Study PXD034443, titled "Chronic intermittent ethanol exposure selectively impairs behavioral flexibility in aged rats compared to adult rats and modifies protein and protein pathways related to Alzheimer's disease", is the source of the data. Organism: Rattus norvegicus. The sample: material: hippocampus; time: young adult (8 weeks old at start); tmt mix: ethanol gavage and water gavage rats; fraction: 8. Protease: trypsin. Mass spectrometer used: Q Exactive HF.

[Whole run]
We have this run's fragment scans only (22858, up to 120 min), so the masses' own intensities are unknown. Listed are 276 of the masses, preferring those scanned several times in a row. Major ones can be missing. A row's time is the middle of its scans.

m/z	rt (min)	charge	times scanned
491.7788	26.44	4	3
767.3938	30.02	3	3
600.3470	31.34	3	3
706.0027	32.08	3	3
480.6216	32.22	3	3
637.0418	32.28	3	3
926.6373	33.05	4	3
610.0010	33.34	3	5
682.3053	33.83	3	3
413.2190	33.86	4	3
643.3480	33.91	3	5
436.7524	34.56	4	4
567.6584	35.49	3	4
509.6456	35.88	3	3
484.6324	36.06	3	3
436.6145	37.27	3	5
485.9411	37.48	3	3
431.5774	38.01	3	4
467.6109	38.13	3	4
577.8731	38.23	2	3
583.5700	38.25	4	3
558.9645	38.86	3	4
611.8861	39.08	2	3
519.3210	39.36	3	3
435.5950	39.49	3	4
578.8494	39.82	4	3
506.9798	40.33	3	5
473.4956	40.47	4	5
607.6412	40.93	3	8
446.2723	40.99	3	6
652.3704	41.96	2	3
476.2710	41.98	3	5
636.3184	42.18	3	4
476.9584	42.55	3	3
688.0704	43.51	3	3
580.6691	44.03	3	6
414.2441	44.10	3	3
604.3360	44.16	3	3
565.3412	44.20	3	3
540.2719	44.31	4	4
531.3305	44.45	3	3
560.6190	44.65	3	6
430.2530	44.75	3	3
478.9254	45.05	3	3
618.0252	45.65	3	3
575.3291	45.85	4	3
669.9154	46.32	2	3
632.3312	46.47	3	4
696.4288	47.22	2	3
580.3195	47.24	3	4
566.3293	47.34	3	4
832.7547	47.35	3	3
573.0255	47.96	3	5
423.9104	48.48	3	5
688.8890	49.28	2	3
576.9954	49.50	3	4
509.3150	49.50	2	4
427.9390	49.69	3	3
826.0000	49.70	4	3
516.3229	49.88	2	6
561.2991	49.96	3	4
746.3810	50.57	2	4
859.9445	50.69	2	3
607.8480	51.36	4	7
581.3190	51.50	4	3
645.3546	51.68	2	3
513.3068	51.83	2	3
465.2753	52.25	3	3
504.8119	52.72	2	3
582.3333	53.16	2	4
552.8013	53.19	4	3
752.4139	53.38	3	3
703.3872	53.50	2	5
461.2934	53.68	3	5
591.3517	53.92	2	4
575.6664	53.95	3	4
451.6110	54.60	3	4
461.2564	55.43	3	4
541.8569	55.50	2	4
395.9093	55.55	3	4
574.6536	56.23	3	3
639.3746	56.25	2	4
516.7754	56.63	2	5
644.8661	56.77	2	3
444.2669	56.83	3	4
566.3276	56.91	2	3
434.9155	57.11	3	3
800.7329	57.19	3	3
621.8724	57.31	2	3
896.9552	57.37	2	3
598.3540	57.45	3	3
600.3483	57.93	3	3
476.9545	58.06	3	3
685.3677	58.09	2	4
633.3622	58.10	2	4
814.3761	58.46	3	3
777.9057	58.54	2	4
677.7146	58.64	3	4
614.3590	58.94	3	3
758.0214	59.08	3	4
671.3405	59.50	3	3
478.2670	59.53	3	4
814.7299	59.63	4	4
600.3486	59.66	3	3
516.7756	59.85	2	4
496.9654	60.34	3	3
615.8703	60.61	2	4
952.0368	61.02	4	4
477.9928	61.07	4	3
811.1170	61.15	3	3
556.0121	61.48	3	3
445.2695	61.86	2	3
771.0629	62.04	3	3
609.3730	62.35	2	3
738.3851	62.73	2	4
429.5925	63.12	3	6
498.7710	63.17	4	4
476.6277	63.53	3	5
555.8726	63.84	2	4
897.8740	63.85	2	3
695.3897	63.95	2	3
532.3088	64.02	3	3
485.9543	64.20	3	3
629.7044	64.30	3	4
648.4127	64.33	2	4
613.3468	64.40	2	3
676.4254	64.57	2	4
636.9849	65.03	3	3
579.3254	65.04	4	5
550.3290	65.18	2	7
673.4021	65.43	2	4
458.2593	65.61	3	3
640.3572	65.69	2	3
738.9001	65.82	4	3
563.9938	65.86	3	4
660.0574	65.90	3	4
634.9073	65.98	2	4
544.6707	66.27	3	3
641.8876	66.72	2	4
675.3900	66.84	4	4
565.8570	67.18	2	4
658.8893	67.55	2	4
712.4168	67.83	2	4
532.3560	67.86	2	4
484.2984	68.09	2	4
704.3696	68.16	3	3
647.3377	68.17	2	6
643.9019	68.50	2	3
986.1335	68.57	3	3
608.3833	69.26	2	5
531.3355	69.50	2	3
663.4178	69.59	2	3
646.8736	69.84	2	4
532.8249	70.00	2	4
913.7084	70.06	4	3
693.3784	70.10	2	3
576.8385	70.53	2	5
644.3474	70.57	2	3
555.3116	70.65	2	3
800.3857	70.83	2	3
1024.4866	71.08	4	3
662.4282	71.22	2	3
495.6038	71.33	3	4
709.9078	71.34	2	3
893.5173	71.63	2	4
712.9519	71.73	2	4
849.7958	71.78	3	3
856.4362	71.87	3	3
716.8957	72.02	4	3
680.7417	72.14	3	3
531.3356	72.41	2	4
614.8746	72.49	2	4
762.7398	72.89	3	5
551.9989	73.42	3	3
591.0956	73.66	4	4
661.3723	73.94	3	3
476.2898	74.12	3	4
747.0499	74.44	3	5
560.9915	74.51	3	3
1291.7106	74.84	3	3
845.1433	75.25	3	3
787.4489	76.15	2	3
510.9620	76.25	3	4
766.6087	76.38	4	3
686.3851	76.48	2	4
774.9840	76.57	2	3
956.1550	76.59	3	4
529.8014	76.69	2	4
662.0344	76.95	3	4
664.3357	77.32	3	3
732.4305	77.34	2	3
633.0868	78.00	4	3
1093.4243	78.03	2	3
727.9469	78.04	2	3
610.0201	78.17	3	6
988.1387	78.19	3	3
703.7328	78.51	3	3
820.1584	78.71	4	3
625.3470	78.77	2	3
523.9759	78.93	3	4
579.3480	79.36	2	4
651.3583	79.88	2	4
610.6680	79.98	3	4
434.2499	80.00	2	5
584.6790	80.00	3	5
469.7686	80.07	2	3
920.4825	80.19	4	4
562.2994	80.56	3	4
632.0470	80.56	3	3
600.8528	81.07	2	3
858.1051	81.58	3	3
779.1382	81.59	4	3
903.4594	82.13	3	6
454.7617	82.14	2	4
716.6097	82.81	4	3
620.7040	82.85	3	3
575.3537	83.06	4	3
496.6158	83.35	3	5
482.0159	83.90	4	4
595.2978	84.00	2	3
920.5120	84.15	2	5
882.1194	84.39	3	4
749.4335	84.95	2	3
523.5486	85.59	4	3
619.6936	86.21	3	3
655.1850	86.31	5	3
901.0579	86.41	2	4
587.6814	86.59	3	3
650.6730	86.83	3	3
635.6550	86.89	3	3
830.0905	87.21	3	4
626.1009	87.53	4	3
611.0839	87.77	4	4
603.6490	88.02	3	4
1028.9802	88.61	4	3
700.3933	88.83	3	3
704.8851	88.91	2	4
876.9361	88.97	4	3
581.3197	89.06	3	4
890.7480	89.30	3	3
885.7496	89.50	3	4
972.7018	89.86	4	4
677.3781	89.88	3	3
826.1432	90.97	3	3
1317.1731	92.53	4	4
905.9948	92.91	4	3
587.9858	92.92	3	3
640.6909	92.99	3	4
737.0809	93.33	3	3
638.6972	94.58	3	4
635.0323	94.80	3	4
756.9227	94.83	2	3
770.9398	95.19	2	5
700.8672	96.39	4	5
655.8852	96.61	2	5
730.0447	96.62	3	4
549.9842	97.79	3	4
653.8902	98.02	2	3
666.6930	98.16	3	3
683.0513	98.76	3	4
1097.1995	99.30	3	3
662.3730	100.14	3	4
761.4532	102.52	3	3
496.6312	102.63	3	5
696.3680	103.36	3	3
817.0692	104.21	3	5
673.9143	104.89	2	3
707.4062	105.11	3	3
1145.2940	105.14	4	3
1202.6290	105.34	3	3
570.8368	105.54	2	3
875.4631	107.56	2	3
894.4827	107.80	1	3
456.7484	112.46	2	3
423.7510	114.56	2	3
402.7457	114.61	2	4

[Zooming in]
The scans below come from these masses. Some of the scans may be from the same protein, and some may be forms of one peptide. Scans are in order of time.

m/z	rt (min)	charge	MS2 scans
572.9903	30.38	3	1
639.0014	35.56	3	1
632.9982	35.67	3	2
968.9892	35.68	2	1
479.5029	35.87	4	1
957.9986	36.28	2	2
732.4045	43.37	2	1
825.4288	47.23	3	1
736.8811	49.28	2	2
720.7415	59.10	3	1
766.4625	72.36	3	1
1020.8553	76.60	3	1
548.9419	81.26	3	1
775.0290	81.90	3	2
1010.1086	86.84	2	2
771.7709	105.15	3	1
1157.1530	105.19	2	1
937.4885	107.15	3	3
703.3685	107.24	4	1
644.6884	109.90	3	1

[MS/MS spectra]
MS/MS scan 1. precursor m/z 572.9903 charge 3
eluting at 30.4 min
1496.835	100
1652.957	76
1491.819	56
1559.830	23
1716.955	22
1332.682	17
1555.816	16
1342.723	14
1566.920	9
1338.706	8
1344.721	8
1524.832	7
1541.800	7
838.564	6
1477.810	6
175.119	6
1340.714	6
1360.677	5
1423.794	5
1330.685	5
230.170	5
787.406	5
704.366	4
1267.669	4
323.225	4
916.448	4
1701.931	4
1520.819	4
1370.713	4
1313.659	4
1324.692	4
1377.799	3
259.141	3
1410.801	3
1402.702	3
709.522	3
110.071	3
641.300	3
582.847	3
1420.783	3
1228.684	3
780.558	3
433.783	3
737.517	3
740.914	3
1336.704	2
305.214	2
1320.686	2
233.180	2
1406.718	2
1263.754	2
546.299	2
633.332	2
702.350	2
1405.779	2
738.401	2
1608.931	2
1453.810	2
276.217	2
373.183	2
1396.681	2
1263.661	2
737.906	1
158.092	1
Peaks accounted for:
y1: 175.119
y5: 546.299
y6: 633.332
y7: 704.366
b1: 737.517
b2 2+: 433.783
b6: 1228.684
y1-NH3: 158.092
y2-NH3: 259.141
y3-NH3: 373.183
y8-CH4SO: 787.406
y9-CH4SO: 916.448
b7-CH4SO: 1263.754
b8-CH4SO: 1377.799
b8-H2O: 1423.794
b9-H2O: 1524.832
a1: 709.522
a2: 838.564
p: 1716.955
whole tag: 305.214
Best candidate: [+304.2071]-K[+304.2071]EM[+15.9949]ASGVNTR
Match probability: 0.90
Protein: V-type proton ATPase 116 kDa subunit a 1 (Atp6v0a1, P25286)

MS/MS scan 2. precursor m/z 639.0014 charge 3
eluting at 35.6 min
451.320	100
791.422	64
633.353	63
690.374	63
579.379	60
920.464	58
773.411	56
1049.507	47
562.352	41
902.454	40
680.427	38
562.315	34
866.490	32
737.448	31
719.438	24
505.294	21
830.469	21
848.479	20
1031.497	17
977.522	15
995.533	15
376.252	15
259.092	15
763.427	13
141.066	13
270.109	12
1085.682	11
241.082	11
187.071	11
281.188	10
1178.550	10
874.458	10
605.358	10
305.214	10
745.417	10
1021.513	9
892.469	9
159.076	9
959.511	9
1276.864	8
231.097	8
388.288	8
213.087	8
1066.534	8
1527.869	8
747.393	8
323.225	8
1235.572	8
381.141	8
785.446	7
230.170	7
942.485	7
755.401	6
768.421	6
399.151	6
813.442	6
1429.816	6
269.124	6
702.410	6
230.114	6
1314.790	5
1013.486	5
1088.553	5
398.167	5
Peaks accounted for:
y1: 451.320
y2: 579.379
y3: 680.427
y4: 737.448
y5: 866.490
y6: 995.533
b1: 376.252
b2: 505.294
b3: 562.315
b4: 633.353
b5: 690.374
b6: 791.422
b7: 920.464
b8: 1049.507
b9: 1178.550
b10: 1235.572
y2-NH3: 562.352
y4-H2O: 719.438
y5-H2O: 848.479
y6-H2O: 977.522
b6-H2O: 773.411
b7-H2O: 902.454
b8-H2O: 1031.497
a4: 605.358
a6: 763.427
a7: 892.469
a8: 1021.513
int. GT-H2O: 141.066
int. GT: 159.076
int. EG: 187.071
int. TE-H2O: 213.087
int. TQ: 230.114
int. TE: 231.097
int. EE-H2O: 241.082
int. EE: 259.092
whole tag: 305.214
Best candidate: [+304.2071]-AEGAGTEEEGTQK[+304.2071]
Match probability: 0.99
Protein: Brain acid soluble protein 1 (Basp1, Q05175)

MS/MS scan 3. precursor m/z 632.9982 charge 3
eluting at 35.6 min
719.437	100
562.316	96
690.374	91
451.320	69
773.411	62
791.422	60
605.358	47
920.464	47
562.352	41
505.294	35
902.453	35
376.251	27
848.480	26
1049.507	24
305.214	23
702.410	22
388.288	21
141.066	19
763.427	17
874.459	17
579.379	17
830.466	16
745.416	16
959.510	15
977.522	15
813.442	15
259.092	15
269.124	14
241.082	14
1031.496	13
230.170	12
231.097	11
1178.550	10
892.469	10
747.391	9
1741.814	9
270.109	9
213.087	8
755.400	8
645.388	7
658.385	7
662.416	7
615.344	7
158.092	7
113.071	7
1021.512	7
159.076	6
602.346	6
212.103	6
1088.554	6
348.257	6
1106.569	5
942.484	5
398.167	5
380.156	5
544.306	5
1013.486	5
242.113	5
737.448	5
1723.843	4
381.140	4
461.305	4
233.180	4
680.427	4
Against scan 2, the neutral mass is about 18.01 Da lighter. Recurring here: that scan's b3, b5, b6, b7, b8, b9, y1 and y2. Moved by the same mass: scan 2's y3 to 662.416, y4 to 719.437, y5 to 848.480, y6 to 977.522.
Peaks accounted for:
y1: 451.320
y2: 579.379
y3: 662.416
y4: 719.437
y5: 848.480
y6: 977.522
y7: 1106.569
b1: 376.251
b2: 505.294
b3: 562.316
b5: 690.374
b6: 791.422
b7: 920.464
b8: 1049.507
b9: 1178.550
y2-NH3: 562.352
y3-NH3: 645.388
y4-NH3: 702.410
y5-H2O: 830.466
y6-H2O: 959.510
y7-H2O: 1088.554
b3-H2O: 544.306
b4-H2O: 615.344
b6-H2O: 773.411
b7-H2O: 902.453
b8-H2O: 1031.496
a1: 348.257
a6: 763.427
a7: 892.469
a8: 1021.512
int. GT[-18.0106]-CO: 113.071
int. GT[-18.0106]: 141.066
int. GT: 159.076
int. T[-18.0106]Q: 212.103
int. TE-H2O: 213.087
int. TE: 231.097
int. EE-H2O: 241.082
int. EE: 259.092
int. GT[-18.0106]Q: 269.124
int. EGT[-18.0106]: 270.109
int. EGT[-18.0106]Q: 398.167
whole tag: 305.214
Best candidate: [+304.2071]-AEGAGTEEEGT[-18.0106]QK[+304.2071]
Match probability: 0.90
Protein: Brain acid soluble protein 1 (Basp1, Q05175)

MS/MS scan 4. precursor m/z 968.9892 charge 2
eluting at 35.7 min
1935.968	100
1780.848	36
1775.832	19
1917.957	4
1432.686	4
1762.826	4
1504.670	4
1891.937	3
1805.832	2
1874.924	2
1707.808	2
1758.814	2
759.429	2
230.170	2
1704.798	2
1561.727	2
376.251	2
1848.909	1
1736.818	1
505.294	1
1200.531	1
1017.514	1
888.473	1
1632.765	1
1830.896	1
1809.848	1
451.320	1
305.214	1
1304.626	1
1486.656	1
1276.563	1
Peaks accounted for: no assignments
Best candidate: no confident match

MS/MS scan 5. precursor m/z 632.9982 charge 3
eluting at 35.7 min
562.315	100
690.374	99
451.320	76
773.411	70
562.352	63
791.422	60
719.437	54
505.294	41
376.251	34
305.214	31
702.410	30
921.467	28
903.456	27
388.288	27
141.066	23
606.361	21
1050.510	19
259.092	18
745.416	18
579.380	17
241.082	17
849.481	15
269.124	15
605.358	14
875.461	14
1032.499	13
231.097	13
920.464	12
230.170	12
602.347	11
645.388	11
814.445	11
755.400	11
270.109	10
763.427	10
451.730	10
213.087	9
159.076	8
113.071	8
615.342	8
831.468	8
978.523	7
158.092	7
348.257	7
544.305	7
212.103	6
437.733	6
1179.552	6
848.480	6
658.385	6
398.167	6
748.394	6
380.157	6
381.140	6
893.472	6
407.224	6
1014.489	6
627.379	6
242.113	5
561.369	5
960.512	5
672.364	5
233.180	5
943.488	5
The same precursor as scan 3 and at about the same time. Recurring here: scan 3's b3, b5, b6, b7, y1, y2, y4 and y5.
Peaks accounted for:
y1: 451.320
y2: 579.380
y4: 719.437
y5: 848.480
b1: 376.251
b2: 505.294
b3: 562.315
b5: 690.374
b6: 791.422
b7: 920.464
y2-H2O: 561.369
y2-NH3: 562.352
y3-NH3: 645.388
y4-NH3: 702.410
b3-H2O: 544.305
b4-H2O: 615.342
b5-H2O: 672.364
b6-H2O: 773.411
a1: 348.257
a6: 763.427
int. GT[-18.0106]-CO: 113.071
int. GT[-18.0106]: 141.066
int. GT: 159.076
int. T[-18.0106]Q: 212.103
int. TE-H2O: 213.087
int. TE: 231.097
int. EE-H2O: 241.082
int. EE: 259.092
int. GT[-18.0106]Q: 269.124
int. EGT[-18.0106]: 270.109
int. EGT[-18.0106]Q: 398.167
whole tag: 305.214
Best candidate: [+304.2071]-AEGAGTEEEGT[-18.0106]QK[+304.2071]
Match probability: 0.90
Protein: Brain acid soluble protein 1 (Basp1, Q05175)

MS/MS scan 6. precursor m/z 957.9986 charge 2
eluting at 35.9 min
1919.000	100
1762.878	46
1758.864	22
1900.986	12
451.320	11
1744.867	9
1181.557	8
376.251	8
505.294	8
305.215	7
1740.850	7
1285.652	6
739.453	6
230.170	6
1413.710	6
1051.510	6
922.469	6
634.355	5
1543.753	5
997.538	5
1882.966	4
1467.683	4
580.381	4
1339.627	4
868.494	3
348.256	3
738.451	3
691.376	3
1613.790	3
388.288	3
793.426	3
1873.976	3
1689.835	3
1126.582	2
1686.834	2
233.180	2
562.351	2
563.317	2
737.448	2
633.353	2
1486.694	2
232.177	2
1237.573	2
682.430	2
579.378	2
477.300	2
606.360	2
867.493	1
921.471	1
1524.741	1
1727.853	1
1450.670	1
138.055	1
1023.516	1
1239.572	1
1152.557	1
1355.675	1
The same neutral mass as scan 2, at another charge and at about the same time. The peaks in common include that scan's b1, b2, b4, y1, y2 and y4.
Peaks accounted for:
y1: 451.320
y2: 579.378
y4: 737.448
b1: 376.251
b2: 505.294
b4: 633.353
y2-NH3: 562.351
a1: 348.256
a2: 477.300
whole tag: 305.215
Best candidate: [+304.2071]-AEGAGTEEEGTQK[+304.2071]
Match probability: 0.90
Protein: Brain acid soluble protein 1 (Basp1, Q05175)

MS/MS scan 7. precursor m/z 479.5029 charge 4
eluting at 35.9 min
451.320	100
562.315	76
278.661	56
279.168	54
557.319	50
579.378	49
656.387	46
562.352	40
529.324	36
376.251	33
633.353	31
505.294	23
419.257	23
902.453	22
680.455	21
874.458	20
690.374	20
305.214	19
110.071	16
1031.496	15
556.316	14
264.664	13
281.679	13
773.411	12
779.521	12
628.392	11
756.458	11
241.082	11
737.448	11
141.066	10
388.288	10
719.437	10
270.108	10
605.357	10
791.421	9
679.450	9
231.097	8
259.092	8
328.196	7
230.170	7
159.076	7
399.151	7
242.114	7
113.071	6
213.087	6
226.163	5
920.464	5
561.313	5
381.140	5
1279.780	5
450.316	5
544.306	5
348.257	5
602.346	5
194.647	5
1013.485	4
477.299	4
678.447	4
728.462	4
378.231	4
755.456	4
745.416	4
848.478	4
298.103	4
Same neutral mass as scan 2, at another charge and at about the same time. Shared peaks include scan 2's b3, b4, b5, b6, b7, y1, y2 and y4.
Peaks accounted for:
y1: 451.320
y1 2+: 226.163
y2: 579.378
y4: 737.448
b1: 376.251
b2: 505.294
b3: 562.315
b4: 633.353
b5: 690.374
b6: 791.421
b7: 920.464
y2-NH3: 562.352
y2-NH3 2+: 281.679
y4-H2O: 719.437
y5-H2O: 848.478
b3-H2O: 544.306
b6-H2O: 773.411
b7-H2O: 902.453
b8-H2O: 1031.496
a1: 348.257
a2: 477.299
a4: 605.357
int. GT-H2O: 141.066
int. GT: 159.076
int. TE-H2O: 213.087
int. TE: 231.097
int. EE-H2O: 241.082
int. EE: 259.092
whole tag: 305.214
Best candidate: [+304.2071]-AEGAGTEEEGTQK[+304.2071]
Match probability: 0.99
Protein: Brain acid soluble protein 1 (Basp1, Q05175)

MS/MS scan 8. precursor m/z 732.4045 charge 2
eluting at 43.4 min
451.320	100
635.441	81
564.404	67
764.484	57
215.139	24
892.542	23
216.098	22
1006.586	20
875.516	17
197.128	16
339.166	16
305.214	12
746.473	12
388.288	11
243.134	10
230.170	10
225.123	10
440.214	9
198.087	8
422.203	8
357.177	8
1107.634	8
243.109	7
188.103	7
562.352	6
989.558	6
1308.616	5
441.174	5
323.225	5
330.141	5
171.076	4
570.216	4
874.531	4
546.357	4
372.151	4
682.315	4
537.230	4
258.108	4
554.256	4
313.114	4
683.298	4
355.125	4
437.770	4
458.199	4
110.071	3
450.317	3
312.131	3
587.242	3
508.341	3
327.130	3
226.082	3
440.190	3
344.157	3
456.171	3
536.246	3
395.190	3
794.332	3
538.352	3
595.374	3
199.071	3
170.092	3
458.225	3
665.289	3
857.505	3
Peaks accounted for:
y1: 451.320
y2: 564.404
y3: 635.441
y4: 764.484
y5: 892.542
y6: 1006.586
y7: 1107.634
b2: 243.134
b3: 357.177
b4: 458.225
y4-H2O: 746.473
y5-H2O: 874.531
y5-NH3: 875.516
y5-H2O 2+: 437.770
y6-NH3: 989.558
b2-H2O: 225.123
b3-H2O: 339.166
b4-H2O: 440.214
b5-H2O: 554.256
b6-H2O: 682.315
b6-NH3: 683.298
a2: 215.139
int. NT-CO: 188.103
int. NT-H2O: 198.087
int. NT: 216.098
int. NQ: 243.109
int. QE: 258.108
int. NTN-H2O: 312.131
int. NTN: 330.141
int. TNQ: 344.157
int. NQE: 372.151
int. NTNQ: 458.199
whole tag: 305.214
Best candidate: EINTNQEALK[+304.2071]
Match probability: 0.99
Protein: V-type proton ATPase 116 kDa subunit a 1 (Atp6v0a1, P25286)

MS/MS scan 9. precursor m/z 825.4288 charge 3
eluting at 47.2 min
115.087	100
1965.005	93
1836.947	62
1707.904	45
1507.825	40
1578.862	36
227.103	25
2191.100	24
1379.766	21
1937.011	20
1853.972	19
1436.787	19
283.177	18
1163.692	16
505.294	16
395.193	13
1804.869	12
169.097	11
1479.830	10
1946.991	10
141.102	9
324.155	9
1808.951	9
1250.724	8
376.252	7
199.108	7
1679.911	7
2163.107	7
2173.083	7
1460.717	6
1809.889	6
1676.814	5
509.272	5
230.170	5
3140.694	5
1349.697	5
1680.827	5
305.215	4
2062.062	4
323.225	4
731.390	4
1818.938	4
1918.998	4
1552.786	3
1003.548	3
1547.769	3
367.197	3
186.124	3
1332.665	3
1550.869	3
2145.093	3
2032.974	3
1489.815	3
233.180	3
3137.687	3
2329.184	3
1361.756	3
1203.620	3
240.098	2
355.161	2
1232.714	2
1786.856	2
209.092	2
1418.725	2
Peaks accounted for:
b1: 376.252
b2: 505.294
b4: 731.390
b5: 1163.692
b6: 1250.724
b7: 1379.766
b8: 1436.787
b9: 1507.825
b10: 1578.862
b11: 1707.904
b12: 1836.947
b13: 1965.005
b14: 2062.062
b15: 2191.100
y2-H2O: 169.097
y4-H2O: 395.193
b6-H2O: 1232.714
b7-H2O: 1361.756
b9-H2O: 1489.815
b12-H2O: 1818.938
b13-H2O: 1946.991
b15-H2O: 2173.083
a9: 1479.830
a10: 1550.869
a11: 1679.911
a12: 1808.951
a13: 1937.011
a15: 2163.107
int. EP-CO: 199.108
int. EP-H2O: 209.092
int. EP: 227.103
int. PEP: 324.155
int. EQP: 355.161
whole tag: 305.215
Best candidate: [+304.2071]-AEPEK[+304.2071]SEGAAEEQPEPAP
Match probability: 0.90
Protein: Brain acid soluble protein 1 (Basp1, Q05175)

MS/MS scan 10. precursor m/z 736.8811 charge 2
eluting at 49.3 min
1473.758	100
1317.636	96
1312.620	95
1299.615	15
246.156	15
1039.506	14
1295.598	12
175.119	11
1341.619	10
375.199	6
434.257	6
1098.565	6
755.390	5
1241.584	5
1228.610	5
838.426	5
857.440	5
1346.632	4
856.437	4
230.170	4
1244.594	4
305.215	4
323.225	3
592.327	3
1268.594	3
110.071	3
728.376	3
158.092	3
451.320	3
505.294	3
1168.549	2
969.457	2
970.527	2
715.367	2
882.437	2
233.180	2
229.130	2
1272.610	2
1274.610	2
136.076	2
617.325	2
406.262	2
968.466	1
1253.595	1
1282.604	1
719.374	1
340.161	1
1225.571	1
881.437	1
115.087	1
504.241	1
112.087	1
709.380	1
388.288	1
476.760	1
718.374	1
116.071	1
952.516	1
Peaks accounted for:
y1: 175.119
y2: 246.156
y3: 375.199
y4: 504.241
y5: 617.325
y6: 718.374
y7: 881.437
y8: 968.466
y9: 1039.506
b1: 434.257
b2: 505.294
b3: 592.327
b4: 755.390
b5: 856.437
b7: 1098.565
y1-NH3: 158.092
y2-NH3: 229.130
b5-H2O: 838.426
a1: 406.262
R-NH3 immonium: 112.087
Y immonium: 136.076
whole tag: 305.215
Best candidate: [+304.2071]-EASYTLEEAR
Match probability: 0.99
Protein: LINE-1 retrotransposable element ORF1 protein (Q6QI32)

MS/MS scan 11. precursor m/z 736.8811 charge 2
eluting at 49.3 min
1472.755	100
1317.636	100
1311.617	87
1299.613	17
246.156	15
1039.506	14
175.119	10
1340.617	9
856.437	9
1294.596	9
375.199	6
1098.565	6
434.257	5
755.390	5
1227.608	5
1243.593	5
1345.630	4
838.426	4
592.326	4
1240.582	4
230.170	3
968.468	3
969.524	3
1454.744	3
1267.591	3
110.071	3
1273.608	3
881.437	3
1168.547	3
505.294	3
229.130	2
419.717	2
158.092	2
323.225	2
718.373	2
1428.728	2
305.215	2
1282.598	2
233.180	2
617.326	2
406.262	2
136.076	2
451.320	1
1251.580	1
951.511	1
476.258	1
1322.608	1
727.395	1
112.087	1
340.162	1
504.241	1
Same precursor as scan 10 and at about the same time. Recurring here: scan 10's y2, y3, y4, y5, y6, y7, y8 and y9.
Peaks accounted for:
y1: 175.119
y2: 246.156
y3: 375.199
y4: 504.241
y5: 617.326
y6: 718.373
y7: 881.437
y8: 968.468
y9: 1039.506
b1: 434.257
b2: 505.294
b3: 592.326
b4: 755.390
b5: 856.437
b6: 969.524
b7: 1098.565
b8: 1227.608
y1-NH3: 158.092
y2-NH3: 229.130
b5-H2O: 838.426
b6-H2O: 951.511
a1: 406.262
a4: 727.395
p: 1472.755
R-NH3 immonium: 112.087
Y immonium: 136.076
whole tag: 305.215
Best candidate: [+304.2071]-EASYTLEEAR
Match probability: 0.99
Protein: LINE-1 retrotransposable element ORF1 protein (Q6QI32)

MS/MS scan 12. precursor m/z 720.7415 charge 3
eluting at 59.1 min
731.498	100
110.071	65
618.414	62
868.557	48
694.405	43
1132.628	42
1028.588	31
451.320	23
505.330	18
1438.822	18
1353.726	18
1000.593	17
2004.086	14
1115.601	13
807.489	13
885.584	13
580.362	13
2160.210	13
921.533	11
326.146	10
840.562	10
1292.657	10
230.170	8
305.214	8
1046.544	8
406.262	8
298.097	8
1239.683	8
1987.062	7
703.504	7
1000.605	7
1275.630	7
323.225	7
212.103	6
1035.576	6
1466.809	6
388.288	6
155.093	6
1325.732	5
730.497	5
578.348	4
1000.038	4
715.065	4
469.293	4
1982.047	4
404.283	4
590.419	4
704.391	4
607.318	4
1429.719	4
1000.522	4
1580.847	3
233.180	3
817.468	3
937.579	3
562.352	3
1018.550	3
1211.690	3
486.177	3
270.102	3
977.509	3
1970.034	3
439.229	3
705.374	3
Peaks accounted for:
y1: 451.320
y2: 580.362
y3: 694.405
y4: 807.489
y5: 921.533
y6: 1035.576
y7: 1132.628
y8: 1292.657
y9: 1429.719
b1: 406.262
b2: 505.330
b3: 618.414
b4: 731.498
b5: 868.557
b6: 1028.588
b8: 1239.683
b9: 1353.726
b10: 1466.809
b11: 1580.847
y2-H2O: 562.352
y6-NH3: 1018.550
y7-NH3: 1115.601
y8-NH3: 1275.630
a3: 590.419
a4: 703.504
a5: 840.562
a6: 1000.593
a8: 1211.690
a9: 1325.732
a10: 1438.822
p-NH3 3+: 715.065
p: 2160.210
int. PN: 212.103
int. HC[+57.0215]-CO: 270.102
int. HC[+57.0215]: 298.097
int. PNN: 326.146
int. PNNI: 439.229
int. C[+57.0215]PNN: 486.177
H immonium: 110.071
whole tag: 305.214
Best candidate: [+304.2071]-TVLIHC[+57.0215]PNNINEK[+304.2071]
Match probability: 0.99
Protein: Mitochondrial poly(A) polymerase (Mtpap, D3ZPN5)

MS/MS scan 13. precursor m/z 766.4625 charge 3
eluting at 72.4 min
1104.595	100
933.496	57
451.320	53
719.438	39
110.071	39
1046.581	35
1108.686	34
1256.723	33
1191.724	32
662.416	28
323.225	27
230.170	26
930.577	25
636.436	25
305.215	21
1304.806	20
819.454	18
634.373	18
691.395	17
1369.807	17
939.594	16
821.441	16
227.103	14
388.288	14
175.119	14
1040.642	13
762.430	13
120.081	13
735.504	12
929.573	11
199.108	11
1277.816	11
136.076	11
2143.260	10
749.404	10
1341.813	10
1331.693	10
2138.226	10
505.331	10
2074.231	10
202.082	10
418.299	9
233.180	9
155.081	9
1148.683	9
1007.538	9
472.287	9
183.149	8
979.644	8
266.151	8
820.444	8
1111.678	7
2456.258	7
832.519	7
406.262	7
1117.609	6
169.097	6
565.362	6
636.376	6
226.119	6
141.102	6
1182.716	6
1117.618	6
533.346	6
Peaks accounted for:
y1: 451.320
y2: 565.362
y3: 662.416
y4: 719.438
y5: 832.519
y6: 929.573
b3: 979.644
b4: 1108.686
b5-CH4SO: 1191.724
b6-CH4SO: 1304.806
whole tag: 305.215
Best candidate: [+304.2071]-K[+304.2071]IEEM[+15.9949]LPLGPNK[+304.2071]
Match probability: 0.95
Protein: Constitutive coactivator of peroxisome proliferator-activated receptor gamma (Fam120b, A0A0G2K8J8)

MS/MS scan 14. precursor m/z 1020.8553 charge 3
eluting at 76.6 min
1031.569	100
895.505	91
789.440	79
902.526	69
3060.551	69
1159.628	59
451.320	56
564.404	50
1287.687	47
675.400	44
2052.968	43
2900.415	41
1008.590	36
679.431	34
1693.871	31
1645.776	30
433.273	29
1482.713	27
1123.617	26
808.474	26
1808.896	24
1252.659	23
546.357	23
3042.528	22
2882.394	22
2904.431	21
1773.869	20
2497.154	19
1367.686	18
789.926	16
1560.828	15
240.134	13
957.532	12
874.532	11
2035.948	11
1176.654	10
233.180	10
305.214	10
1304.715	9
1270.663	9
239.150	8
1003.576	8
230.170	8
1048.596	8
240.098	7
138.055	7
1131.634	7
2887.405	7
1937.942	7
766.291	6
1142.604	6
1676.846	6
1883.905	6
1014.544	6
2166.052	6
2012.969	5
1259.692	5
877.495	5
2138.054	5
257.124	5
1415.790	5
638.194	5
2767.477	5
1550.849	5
Peaks accounted for:
y1: 451.320
y2: 564.404
y3: 679.431
y4: 808.474
y5: 895.505
y6: 1008.590
y7: 1123.617
y8: 1252.659
y9: 1367.686
y10: 1482.713
y11: 1645.776
b9: 1415.790
b10 2+: 789.926
b11: 1693.871
b12: 1808.896
b13: 1937.942
b14: 2052.968
b15: 2166.052
b18: 2497.154
y5-H2O: 877.495
b10-H2O: 1560.828
b11-NH3: 1676.846
b14-NH3: 2035.948
a15: 2138.054
p: 3060.551
int. QQ: 257.124
whole tag: 305.214
Best candidate: QLENLEQQK[+304.2071]YDDEDISEDIK[+304.2071]
Match probability: 0.99
Protein: V-type proton ATPase subunit H (Atp6v1h, A0A8I5ZWI2)

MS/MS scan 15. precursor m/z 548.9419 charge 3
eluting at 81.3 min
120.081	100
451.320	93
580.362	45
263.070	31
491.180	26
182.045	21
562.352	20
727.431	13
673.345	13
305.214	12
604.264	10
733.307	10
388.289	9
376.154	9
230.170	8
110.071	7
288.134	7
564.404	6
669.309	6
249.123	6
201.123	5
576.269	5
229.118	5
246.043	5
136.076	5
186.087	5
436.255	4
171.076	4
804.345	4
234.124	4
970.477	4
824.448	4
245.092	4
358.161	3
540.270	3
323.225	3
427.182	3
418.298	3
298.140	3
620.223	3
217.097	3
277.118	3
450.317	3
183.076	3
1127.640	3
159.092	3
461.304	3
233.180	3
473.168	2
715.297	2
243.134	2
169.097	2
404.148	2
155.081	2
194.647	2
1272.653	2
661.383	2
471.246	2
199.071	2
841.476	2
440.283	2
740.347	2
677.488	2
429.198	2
Peaks accounted for:
y1: 451.320
y2: 580.362
y3: 727.431
y4: 841.476
b2: 263.070
b3: 376.154
b4: 491.180
b5: 604.264
b6: 733.307
b7: 804.345
y2-H2O: 562.352
y4-NH3: 824.448
b2-CH4SO: 199.071
b4-CH4SO: 427.182
b4-H2O: 473.168
b5-CH4SO: 540.270
b6-CH4SO: 669.309
b6-H2O: 715.297
b7-CH4SO: 740.347
a5: 576.269
int. AN: 186.087
int. ID-CO: 201.123
int. ID: 229.118
int. LE: 243.134
int. FE-CO: 249.123
int. FE: 277.118
int. DLE: 358.161
int. DLEA: 429.198
int. IDLE: 471.246
F immonium: 120.081
whole tag: 305.214
Best candidate: DM[+15.9949]IDLEANFEK[+304.2071]
Match probability: 0.99
Protein: V-type proton ATPase 116 kDa subunit a 1 (Atp6v0a1, P25286)

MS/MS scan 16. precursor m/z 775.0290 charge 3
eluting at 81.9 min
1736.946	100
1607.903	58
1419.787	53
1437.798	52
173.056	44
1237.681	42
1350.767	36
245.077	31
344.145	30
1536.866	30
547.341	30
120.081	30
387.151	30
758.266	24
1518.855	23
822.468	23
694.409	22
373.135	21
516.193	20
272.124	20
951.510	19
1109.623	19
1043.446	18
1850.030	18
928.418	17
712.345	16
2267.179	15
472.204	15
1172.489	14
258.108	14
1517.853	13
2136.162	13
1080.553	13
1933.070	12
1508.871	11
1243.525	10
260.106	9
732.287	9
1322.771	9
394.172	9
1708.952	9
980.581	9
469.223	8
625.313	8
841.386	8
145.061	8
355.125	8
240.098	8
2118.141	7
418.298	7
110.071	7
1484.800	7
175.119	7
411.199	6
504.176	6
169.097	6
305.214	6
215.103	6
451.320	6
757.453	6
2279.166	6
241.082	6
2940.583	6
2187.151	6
Peaks accounted for:
y1: 175.119
y3: 469.223
y5: 625.313
y6: 712.345
y7: 841.386
y8: 928.418
y9: 1043.446
y10: 1172.489
y11: 1243.525
b1: 418.298
b2: 547.341
b3: 694.409
b4: 822.468
b5: 951.510
b6: 1080.553
int. QEE: 387.151
F immonium: 120.081
whole tag: 305.214
Best candidate: [+304.2071]-LEFQEEAEDSESGVYMR
Match probability: 0.99
Protein: Protein kinase AMP-activated non-catalytic subunit gamma 2 (Prkag2, A0A140UHX4)

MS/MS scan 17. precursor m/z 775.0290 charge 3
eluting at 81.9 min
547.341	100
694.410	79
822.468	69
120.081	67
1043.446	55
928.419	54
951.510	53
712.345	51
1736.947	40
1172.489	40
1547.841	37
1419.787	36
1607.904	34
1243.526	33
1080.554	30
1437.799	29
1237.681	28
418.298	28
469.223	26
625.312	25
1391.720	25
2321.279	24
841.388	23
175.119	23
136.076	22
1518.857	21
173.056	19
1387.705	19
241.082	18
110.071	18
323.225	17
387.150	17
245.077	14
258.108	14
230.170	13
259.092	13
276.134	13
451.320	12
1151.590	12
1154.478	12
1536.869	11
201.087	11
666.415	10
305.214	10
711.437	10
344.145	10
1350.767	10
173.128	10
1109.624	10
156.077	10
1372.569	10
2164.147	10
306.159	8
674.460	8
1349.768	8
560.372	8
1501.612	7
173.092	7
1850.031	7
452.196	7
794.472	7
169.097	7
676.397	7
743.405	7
Same precursor as scan 16 and at about the same time. The peaks in common include that scan's y3, y5, y6, y7, y8, y9, y10 and y11.
Peaks accounted for:
y1: 175.119
y2: 306.159
y3: 469.223
y5: 625.312
y6: 712.345
y7: 841.388
y8: 928.419
y9: 1043.446
y10: 1172.489
y11: 1243.526
y12: 1372.569
y13: 1501.612
b1: 418.298
b2: 547.341
b3: 694.410
b4: 822.468
b5: 951.510
b6: 1080.554
b7: 1151.590
y3-NH3: 452.196
y4-NH3 2+: 276.134
y10-H2O: 1154.478
b3-H2O: 676.397
a3: 666.415
a4: 794.472
int. EA-CO: 173.092
int. EA: 201.087
int. EE-H2O: 241.082
int. ED: 245.077
int. QE: 258.108
int. EE: 259.092
int. QEE: 387.150
F immonium: 120.081
Y immonium: 136.076
whole tag: 305.214
Best candidate: [+304.2071]-LEFQEEAEDSESGVYMR
Match probability: 0.99
Protein: Protein kinase AMP-activated non-catalytic subunit gamma 2 (Prkag2, A0A140UHX4)

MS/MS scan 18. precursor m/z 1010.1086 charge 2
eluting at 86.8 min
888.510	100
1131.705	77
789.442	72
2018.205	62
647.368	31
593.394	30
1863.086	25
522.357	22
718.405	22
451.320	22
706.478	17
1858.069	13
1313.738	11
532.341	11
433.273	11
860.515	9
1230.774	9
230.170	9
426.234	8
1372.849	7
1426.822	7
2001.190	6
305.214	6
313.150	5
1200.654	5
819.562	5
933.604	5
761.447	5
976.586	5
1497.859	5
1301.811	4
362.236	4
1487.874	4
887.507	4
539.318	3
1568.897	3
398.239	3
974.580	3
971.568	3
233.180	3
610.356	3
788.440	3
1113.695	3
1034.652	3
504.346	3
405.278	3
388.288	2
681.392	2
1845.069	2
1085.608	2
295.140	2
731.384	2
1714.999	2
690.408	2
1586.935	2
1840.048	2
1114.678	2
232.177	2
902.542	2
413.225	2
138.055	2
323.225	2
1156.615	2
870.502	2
Peaks accounted for:
y1: 451.320
y2: 522.357
y3: 593.394
y4: 706.478
y5: 819.562
y6: 933.604
y7: 1034.652
y8: 1131.705
y9: 1230.774
y10: 1301.811
y11: 1372.849
y12: 1487.874
y13: 1586.935
b1: 362.236
b2: 433.273
b3: 532.341
b4: 647.368
b5: 718.405
b6: 789.442
b7: 888.510
b10: 1200.654
b11: 1313.738
b12: 1426.822
b13: 1497.859
b14: 1568.897
y8-H2O: 1113.695
y8-NH3: 1114.678
b7-H2O: 870.502
a2: 405.278
a3: 504.346
a5: 690.408
a6: 761.447
a7: 860.515
int. PTN-H2O: 295.140
int. PTN: 313.150
int. PTNI: 426.234
int. PTNII: 539.318
int. PTNIIA: 610.356
whole tag: 305.214
Best candidate: [+304.2071]-GAVDAAVPTNIIAAK[+304.2071]
Match probability: 0.99
Protein: V-type proton ATPase subunit H (Atp6v1h, A0A8I5ZWI2)

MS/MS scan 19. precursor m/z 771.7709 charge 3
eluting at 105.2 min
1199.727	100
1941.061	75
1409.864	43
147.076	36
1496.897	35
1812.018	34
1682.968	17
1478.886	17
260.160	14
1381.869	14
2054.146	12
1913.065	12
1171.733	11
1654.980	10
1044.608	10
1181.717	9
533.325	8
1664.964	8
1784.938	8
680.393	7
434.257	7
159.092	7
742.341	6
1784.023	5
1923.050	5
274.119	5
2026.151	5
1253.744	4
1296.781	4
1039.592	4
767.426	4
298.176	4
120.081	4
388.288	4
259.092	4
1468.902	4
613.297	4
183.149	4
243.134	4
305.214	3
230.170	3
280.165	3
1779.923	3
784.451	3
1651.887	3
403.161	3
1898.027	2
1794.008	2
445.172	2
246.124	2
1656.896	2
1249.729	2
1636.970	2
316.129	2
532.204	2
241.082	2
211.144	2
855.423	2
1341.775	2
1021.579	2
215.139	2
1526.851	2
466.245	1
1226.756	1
Peaks accounted for:
y1: 147.076
y2: 260.160
b1: 434.257
b2: 533.325
b3: 680.393
b4: 767.426
b5: 1199.727
b6: 1296.781
b7: 1409.864
b8: 1496.897
b9: 1682.968
b10: 1812.018
b11: 1941.061
b12: 2054.146
y2-NH3: 243.134
b5-H2O: 1181.717
b8-H2O: 1478.886
b9-H2O: 1664.964
b10-H2O: 1794.008
b11-H2O: 1923.050
a5: 1171.733
a7: 1381.869
a8: 1468.902
a9: 1654.980
a10: 1784.023
a11: 1913.065
a12: 2026.151
int. PI-CO: 183.149
int. PI: 211.144
int. EE-H2O: 241.082
int. SW-CO: 246.124
int. EE: 259.092
int. SW: 274.119
int. PIS-H2O: 280.165
int. PIS: 298.176
int. WE: 316.129
int. SWE: 403.161
int. WEE: 445.172
int. SWEE: 532.204
int. PISWE: 613.297
int. PISWEE: 742.341
F immonium: 120.081
W immonium: 159.092
whole tag: 305.214
Best candidate: [+304.2071]-EVFSK[+304.2071]PISWEELLQ
Match probability: 0.99
Protein: Striatin-interacting protein 1 (Strip1, G3V8E2)

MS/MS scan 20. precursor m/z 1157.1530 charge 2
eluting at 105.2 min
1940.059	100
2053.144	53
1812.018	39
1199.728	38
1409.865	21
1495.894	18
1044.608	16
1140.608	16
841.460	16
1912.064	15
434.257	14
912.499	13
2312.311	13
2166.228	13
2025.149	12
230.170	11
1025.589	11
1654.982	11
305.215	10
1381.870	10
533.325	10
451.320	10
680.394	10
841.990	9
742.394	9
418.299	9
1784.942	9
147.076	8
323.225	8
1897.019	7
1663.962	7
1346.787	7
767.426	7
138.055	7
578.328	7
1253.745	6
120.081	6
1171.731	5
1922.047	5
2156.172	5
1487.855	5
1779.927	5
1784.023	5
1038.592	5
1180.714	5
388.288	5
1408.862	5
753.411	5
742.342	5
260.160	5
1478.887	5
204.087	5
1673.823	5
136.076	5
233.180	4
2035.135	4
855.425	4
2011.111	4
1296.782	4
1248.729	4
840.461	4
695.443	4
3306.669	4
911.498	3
The same neutral mass as scan 19, in a different charge state and at about the same time. Shared peaks include that scan's b3, b4, b5, b6, b7, b10, y1 and y2.
Peaks accounted for:
y1: 147.076
y2: 260.160
b1: 434.257
b2: 533.325
b3: 680.394
b4: 767.426
b5: 1199.728
b6: 1296.782
b7: 1409.865
b9 2+: 841.990
b10: 1812.018
b8-H2O: 1478.887
a5: 1171.731
a7: 1381.870
a10: 1784.023
int. PISWEE: 742.342
F immonium: 120.081
whole tag: 305.215
Best candidate: [+304.2071]-EVFSK[+304.2071]PISWEELLQ
Match probability: 0.99
Protein: Striatin-interacting protein 1 (Strip1, G3V8E2)

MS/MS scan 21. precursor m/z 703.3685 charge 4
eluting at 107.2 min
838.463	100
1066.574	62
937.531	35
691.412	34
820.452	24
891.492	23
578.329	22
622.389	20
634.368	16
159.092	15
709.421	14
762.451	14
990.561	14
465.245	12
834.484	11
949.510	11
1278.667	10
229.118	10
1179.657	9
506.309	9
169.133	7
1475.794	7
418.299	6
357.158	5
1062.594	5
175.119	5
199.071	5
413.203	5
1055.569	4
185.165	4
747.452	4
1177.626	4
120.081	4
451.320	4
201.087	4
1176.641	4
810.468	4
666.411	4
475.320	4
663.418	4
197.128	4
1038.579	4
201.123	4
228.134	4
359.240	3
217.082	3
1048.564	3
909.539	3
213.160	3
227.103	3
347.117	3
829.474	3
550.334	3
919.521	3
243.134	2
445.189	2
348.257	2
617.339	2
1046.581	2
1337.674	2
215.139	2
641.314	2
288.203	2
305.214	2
Peaks accounted for:
y1: 175.119
y2: 288.203
y3: 359.240
y4: 506.309
y5: 634.368
y6: 747.452
y7: 834.484
y8: 949.510
y9: 1062.594
y10: 1177.626
y11: 1278.667
b1: 465.245
b2: 578.329
b3: 691.412
b4: 762.451
b5: 891.492
b6: 990.561
b7: 1176.641
y5-NH3: 617.339
a2: 550.334
a3: 663.418
int. C[+57.0215]PV: 357.158
int. PVTD: 413.203
int. PVTDLD: 641.314
F immonium: 120.081
W immonium: 159.092
whole tag: 305.214
Best candidate: [+304.2071]-C[+57.0215]LIAEVWC[+57.0215]PVTDLDSIQFALR
Match probability: 0.99
Protein: V-type proton ATPase 116 kDa subunit a 1 (Atp6v0a1, P25286)

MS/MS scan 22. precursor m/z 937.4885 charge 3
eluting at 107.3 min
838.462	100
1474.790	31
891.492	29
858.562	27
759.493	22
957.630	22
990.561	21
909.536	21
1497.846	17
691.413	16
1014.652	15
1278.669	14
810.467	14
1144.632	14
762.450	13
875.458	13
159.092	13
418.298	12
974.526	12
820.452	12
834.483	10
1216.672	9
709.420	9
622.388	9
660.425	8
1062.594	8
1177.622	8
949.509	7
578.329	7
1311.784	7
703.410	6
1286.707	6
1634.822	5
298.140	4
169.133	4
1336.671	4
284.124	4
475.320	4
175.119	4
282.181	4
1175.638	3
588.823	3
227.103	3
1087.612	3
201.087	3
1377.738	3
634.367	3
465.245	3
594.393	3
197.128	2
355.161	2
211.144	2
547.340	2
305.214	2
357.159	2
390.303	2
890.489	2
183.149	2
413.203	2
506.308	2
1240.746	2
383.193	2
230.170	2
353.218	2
The same neutral mass as scan 21, at another charge and at about the same time. Shared peaks include scan 21's y1, y4, y5, y7, y8, y9, y10 and y11.
Peaks accounted for:
y1: 175.119
y4: 506.308
y5: 634.367
y7: 834.483
y8: 949.509
y9: 1062.594
y10: 1177.622
y11: 1278.669
y12: 1377.738
y13: 1474.790
y14: 1634.822
b1: 465.245
b2: 578.329
b3: 691.413
b4: 762.450
b5: 891.492
b6: 990.561
b8: 1336.671
int. C[+57.0215]PV: 357.159
int. PVTD: 413.203
W immonium: 159.092
whole tag: 305.214
Best candidate: [+304.2071]-C[+57.0215]LIAEVWC[+57.0215]PVTDLDSIQFALR
Match probability: 0.99
Protein: V-type proton ATPase 116 kDa subunit a 1 (Atp6v0a1, P25286)

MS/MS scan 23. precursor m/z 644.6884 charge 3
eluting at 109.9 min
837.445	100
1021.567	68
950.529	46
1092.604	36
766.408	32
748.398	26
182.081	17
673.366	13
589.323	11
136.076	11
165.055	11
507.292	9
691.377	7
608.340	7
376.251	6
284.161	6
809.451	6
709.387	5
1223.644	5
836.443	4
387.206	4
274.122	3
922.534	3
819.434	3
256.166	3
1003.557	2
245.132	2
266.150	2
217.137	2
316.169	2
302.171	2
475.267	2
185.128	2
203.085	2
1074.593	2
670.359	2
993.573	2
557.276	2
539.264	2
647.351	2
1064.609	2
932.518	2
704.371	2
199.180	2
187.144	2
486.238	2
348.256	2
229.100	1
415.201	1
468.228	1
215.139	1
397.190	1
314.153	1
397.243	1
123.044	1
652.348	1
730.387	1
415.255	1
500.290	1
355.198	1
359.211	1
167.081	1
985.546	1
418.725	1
Peaks accounted for:
y1: 182.081
b1: 376.251
b2: 507.292
b3: 608.340
b4: 709.387
b5: 766.408
b6: 837.445
b7: 950.529
b8: 1021.567
b9: 1092.604
b10: 1223.644
b4-H2O: 691.377
b5-H2O: 748.398
b6-H2O: 819.434
b7-H2O: 932.518
b8-H2O: 1003.557
b9-H2O: 1074.593
a1: 348.256
a6: 809.451
a7: 922.534
a8: 993.573
a9: 1064.609
int. AI: 185.128
int. TI-CO: 187.144
int. AM: 203.085
int. TI: 215.139
int. ML-CO: 217.137
int. ML: 245.132
int. AIA: 256.166
int. AAM: 274.122
int. LST-H2O: 284.161
int. LST: 302.171
int. AML: 316.169
int. IAAM: 387.206
int. LSTI: 415.255
Y immonium: 136.076
Best candidate: [+304.2071]-AMTTGAIAAMLSTILY
Match probability: 0.99
Protein: Proteasome subunit beta type-1 (Psmb1, P18421)

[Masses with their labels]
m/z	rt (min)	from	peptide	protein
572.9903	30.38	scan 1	[+304.2071]-K[+304.2071]EM[+15.9949]ASGVNTR	Atp6v0a1
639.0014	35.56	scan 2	[+304.2071]-AEGAGTEEEGTQK[+304.2071]	Basp1
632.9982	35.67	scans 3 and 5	[+304.2071]-AEGAGTEEEGT[-18.0106]QK[+304.2071]	Basp1
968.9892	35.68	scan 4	unknown	-
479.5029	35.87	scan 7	[+304.2071]-AEGAGTEEEGTQK[+304.2071]	Basp1
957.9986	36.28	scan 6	[+304.2071]-AEGAGTEEEGTQK[+304.2071]	Basp1
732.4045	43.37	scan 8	EINTNQEALK[+304.2071]	Atp6v0a1
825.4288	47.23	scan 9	[+304.2071]-AEPEK[+304.2071]SEGAAEEQPEPAP	Basp1
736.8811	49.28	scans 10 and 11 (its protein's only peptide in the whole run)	[+304.2071]-EASYTLEEAR	LINE-1 retrotransposable element ORF1 protein (Q6QI32) (rests on one peptide)
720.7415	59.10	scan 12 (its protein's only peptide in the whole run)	[+304.2071]-TVLIHC[+57.0215]PNNINEK[+304.2071]	Mtpap (rests on one peptide)
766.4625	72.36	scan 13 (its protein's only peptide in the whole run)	[+304.2071]-K[+304.2071]IEEM[+15.9949]LPLGPNK[+304.2071]	Fam120b (rests on one peptide)
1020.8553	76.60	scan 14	QLENLEQQK[+304.2071]YDDEDISEDIK[+304.2071]	Atp6v1h
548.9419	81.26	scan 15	DM[+15.9949]IDLEANFEK[+304.2071]	Atp6v0a1
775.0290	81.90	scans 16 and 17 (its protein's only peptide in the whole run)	[+304.2071]-LEFQEEAEDSESGVYMR	Prkag2 (rests on one peptide)
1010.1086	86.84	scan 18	[+304.2071]-GAVDAAVPTNIIAAK[+304.2071]	Atp6v1h
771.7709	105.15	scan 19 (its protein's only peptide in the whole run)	[+304.2071]-EVFSK[+304.2071]PISWEELLQ	Strip1 (rests on one peptide)
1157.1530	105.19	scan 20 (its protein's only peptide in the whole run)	[+304.2071]-EVFSK[+304.2071]PISWEELLQ	Strip1 (rests on one peptide)
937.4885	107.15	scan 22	[+304.2071]-C[+57.0215]LIAEVWC[+57.0215]PVTDLDSIQFALR	Atp6v0a1
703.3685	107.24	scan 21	[+304.2071]-C[+57.0215]LIAEVWC[+57.0215]PVTDLDSIQFALR	Atp6v0a1
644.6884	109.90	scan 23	[+304.2071]-AMTTGAIAAMLSTILY	Psmb1

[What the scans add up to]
- Scans 1, 8, 15, 21 and 22: 4 peptides of V-type proton ATPase 116 kDa subunit a 1 (Atp6v0a1, P25286). These scans cover residues 93-103, 110-119, 255-264 and 318-338 of its 838 residues.
- Scans 2, 3, 5, 6, 7 and 9: 2 peptides of Brain acid soluble protein 1 (Basp1, Q05175). These scans cover residues 26-38 and 86-103 of its 220 residues.
- Scans 14 and 18: 2 peptides of V-type proton ATPase subunit H (Atp6v1h, A0A8I5ZWI2). These scans cover residues 8-22 and 317-336 of its 491 residues.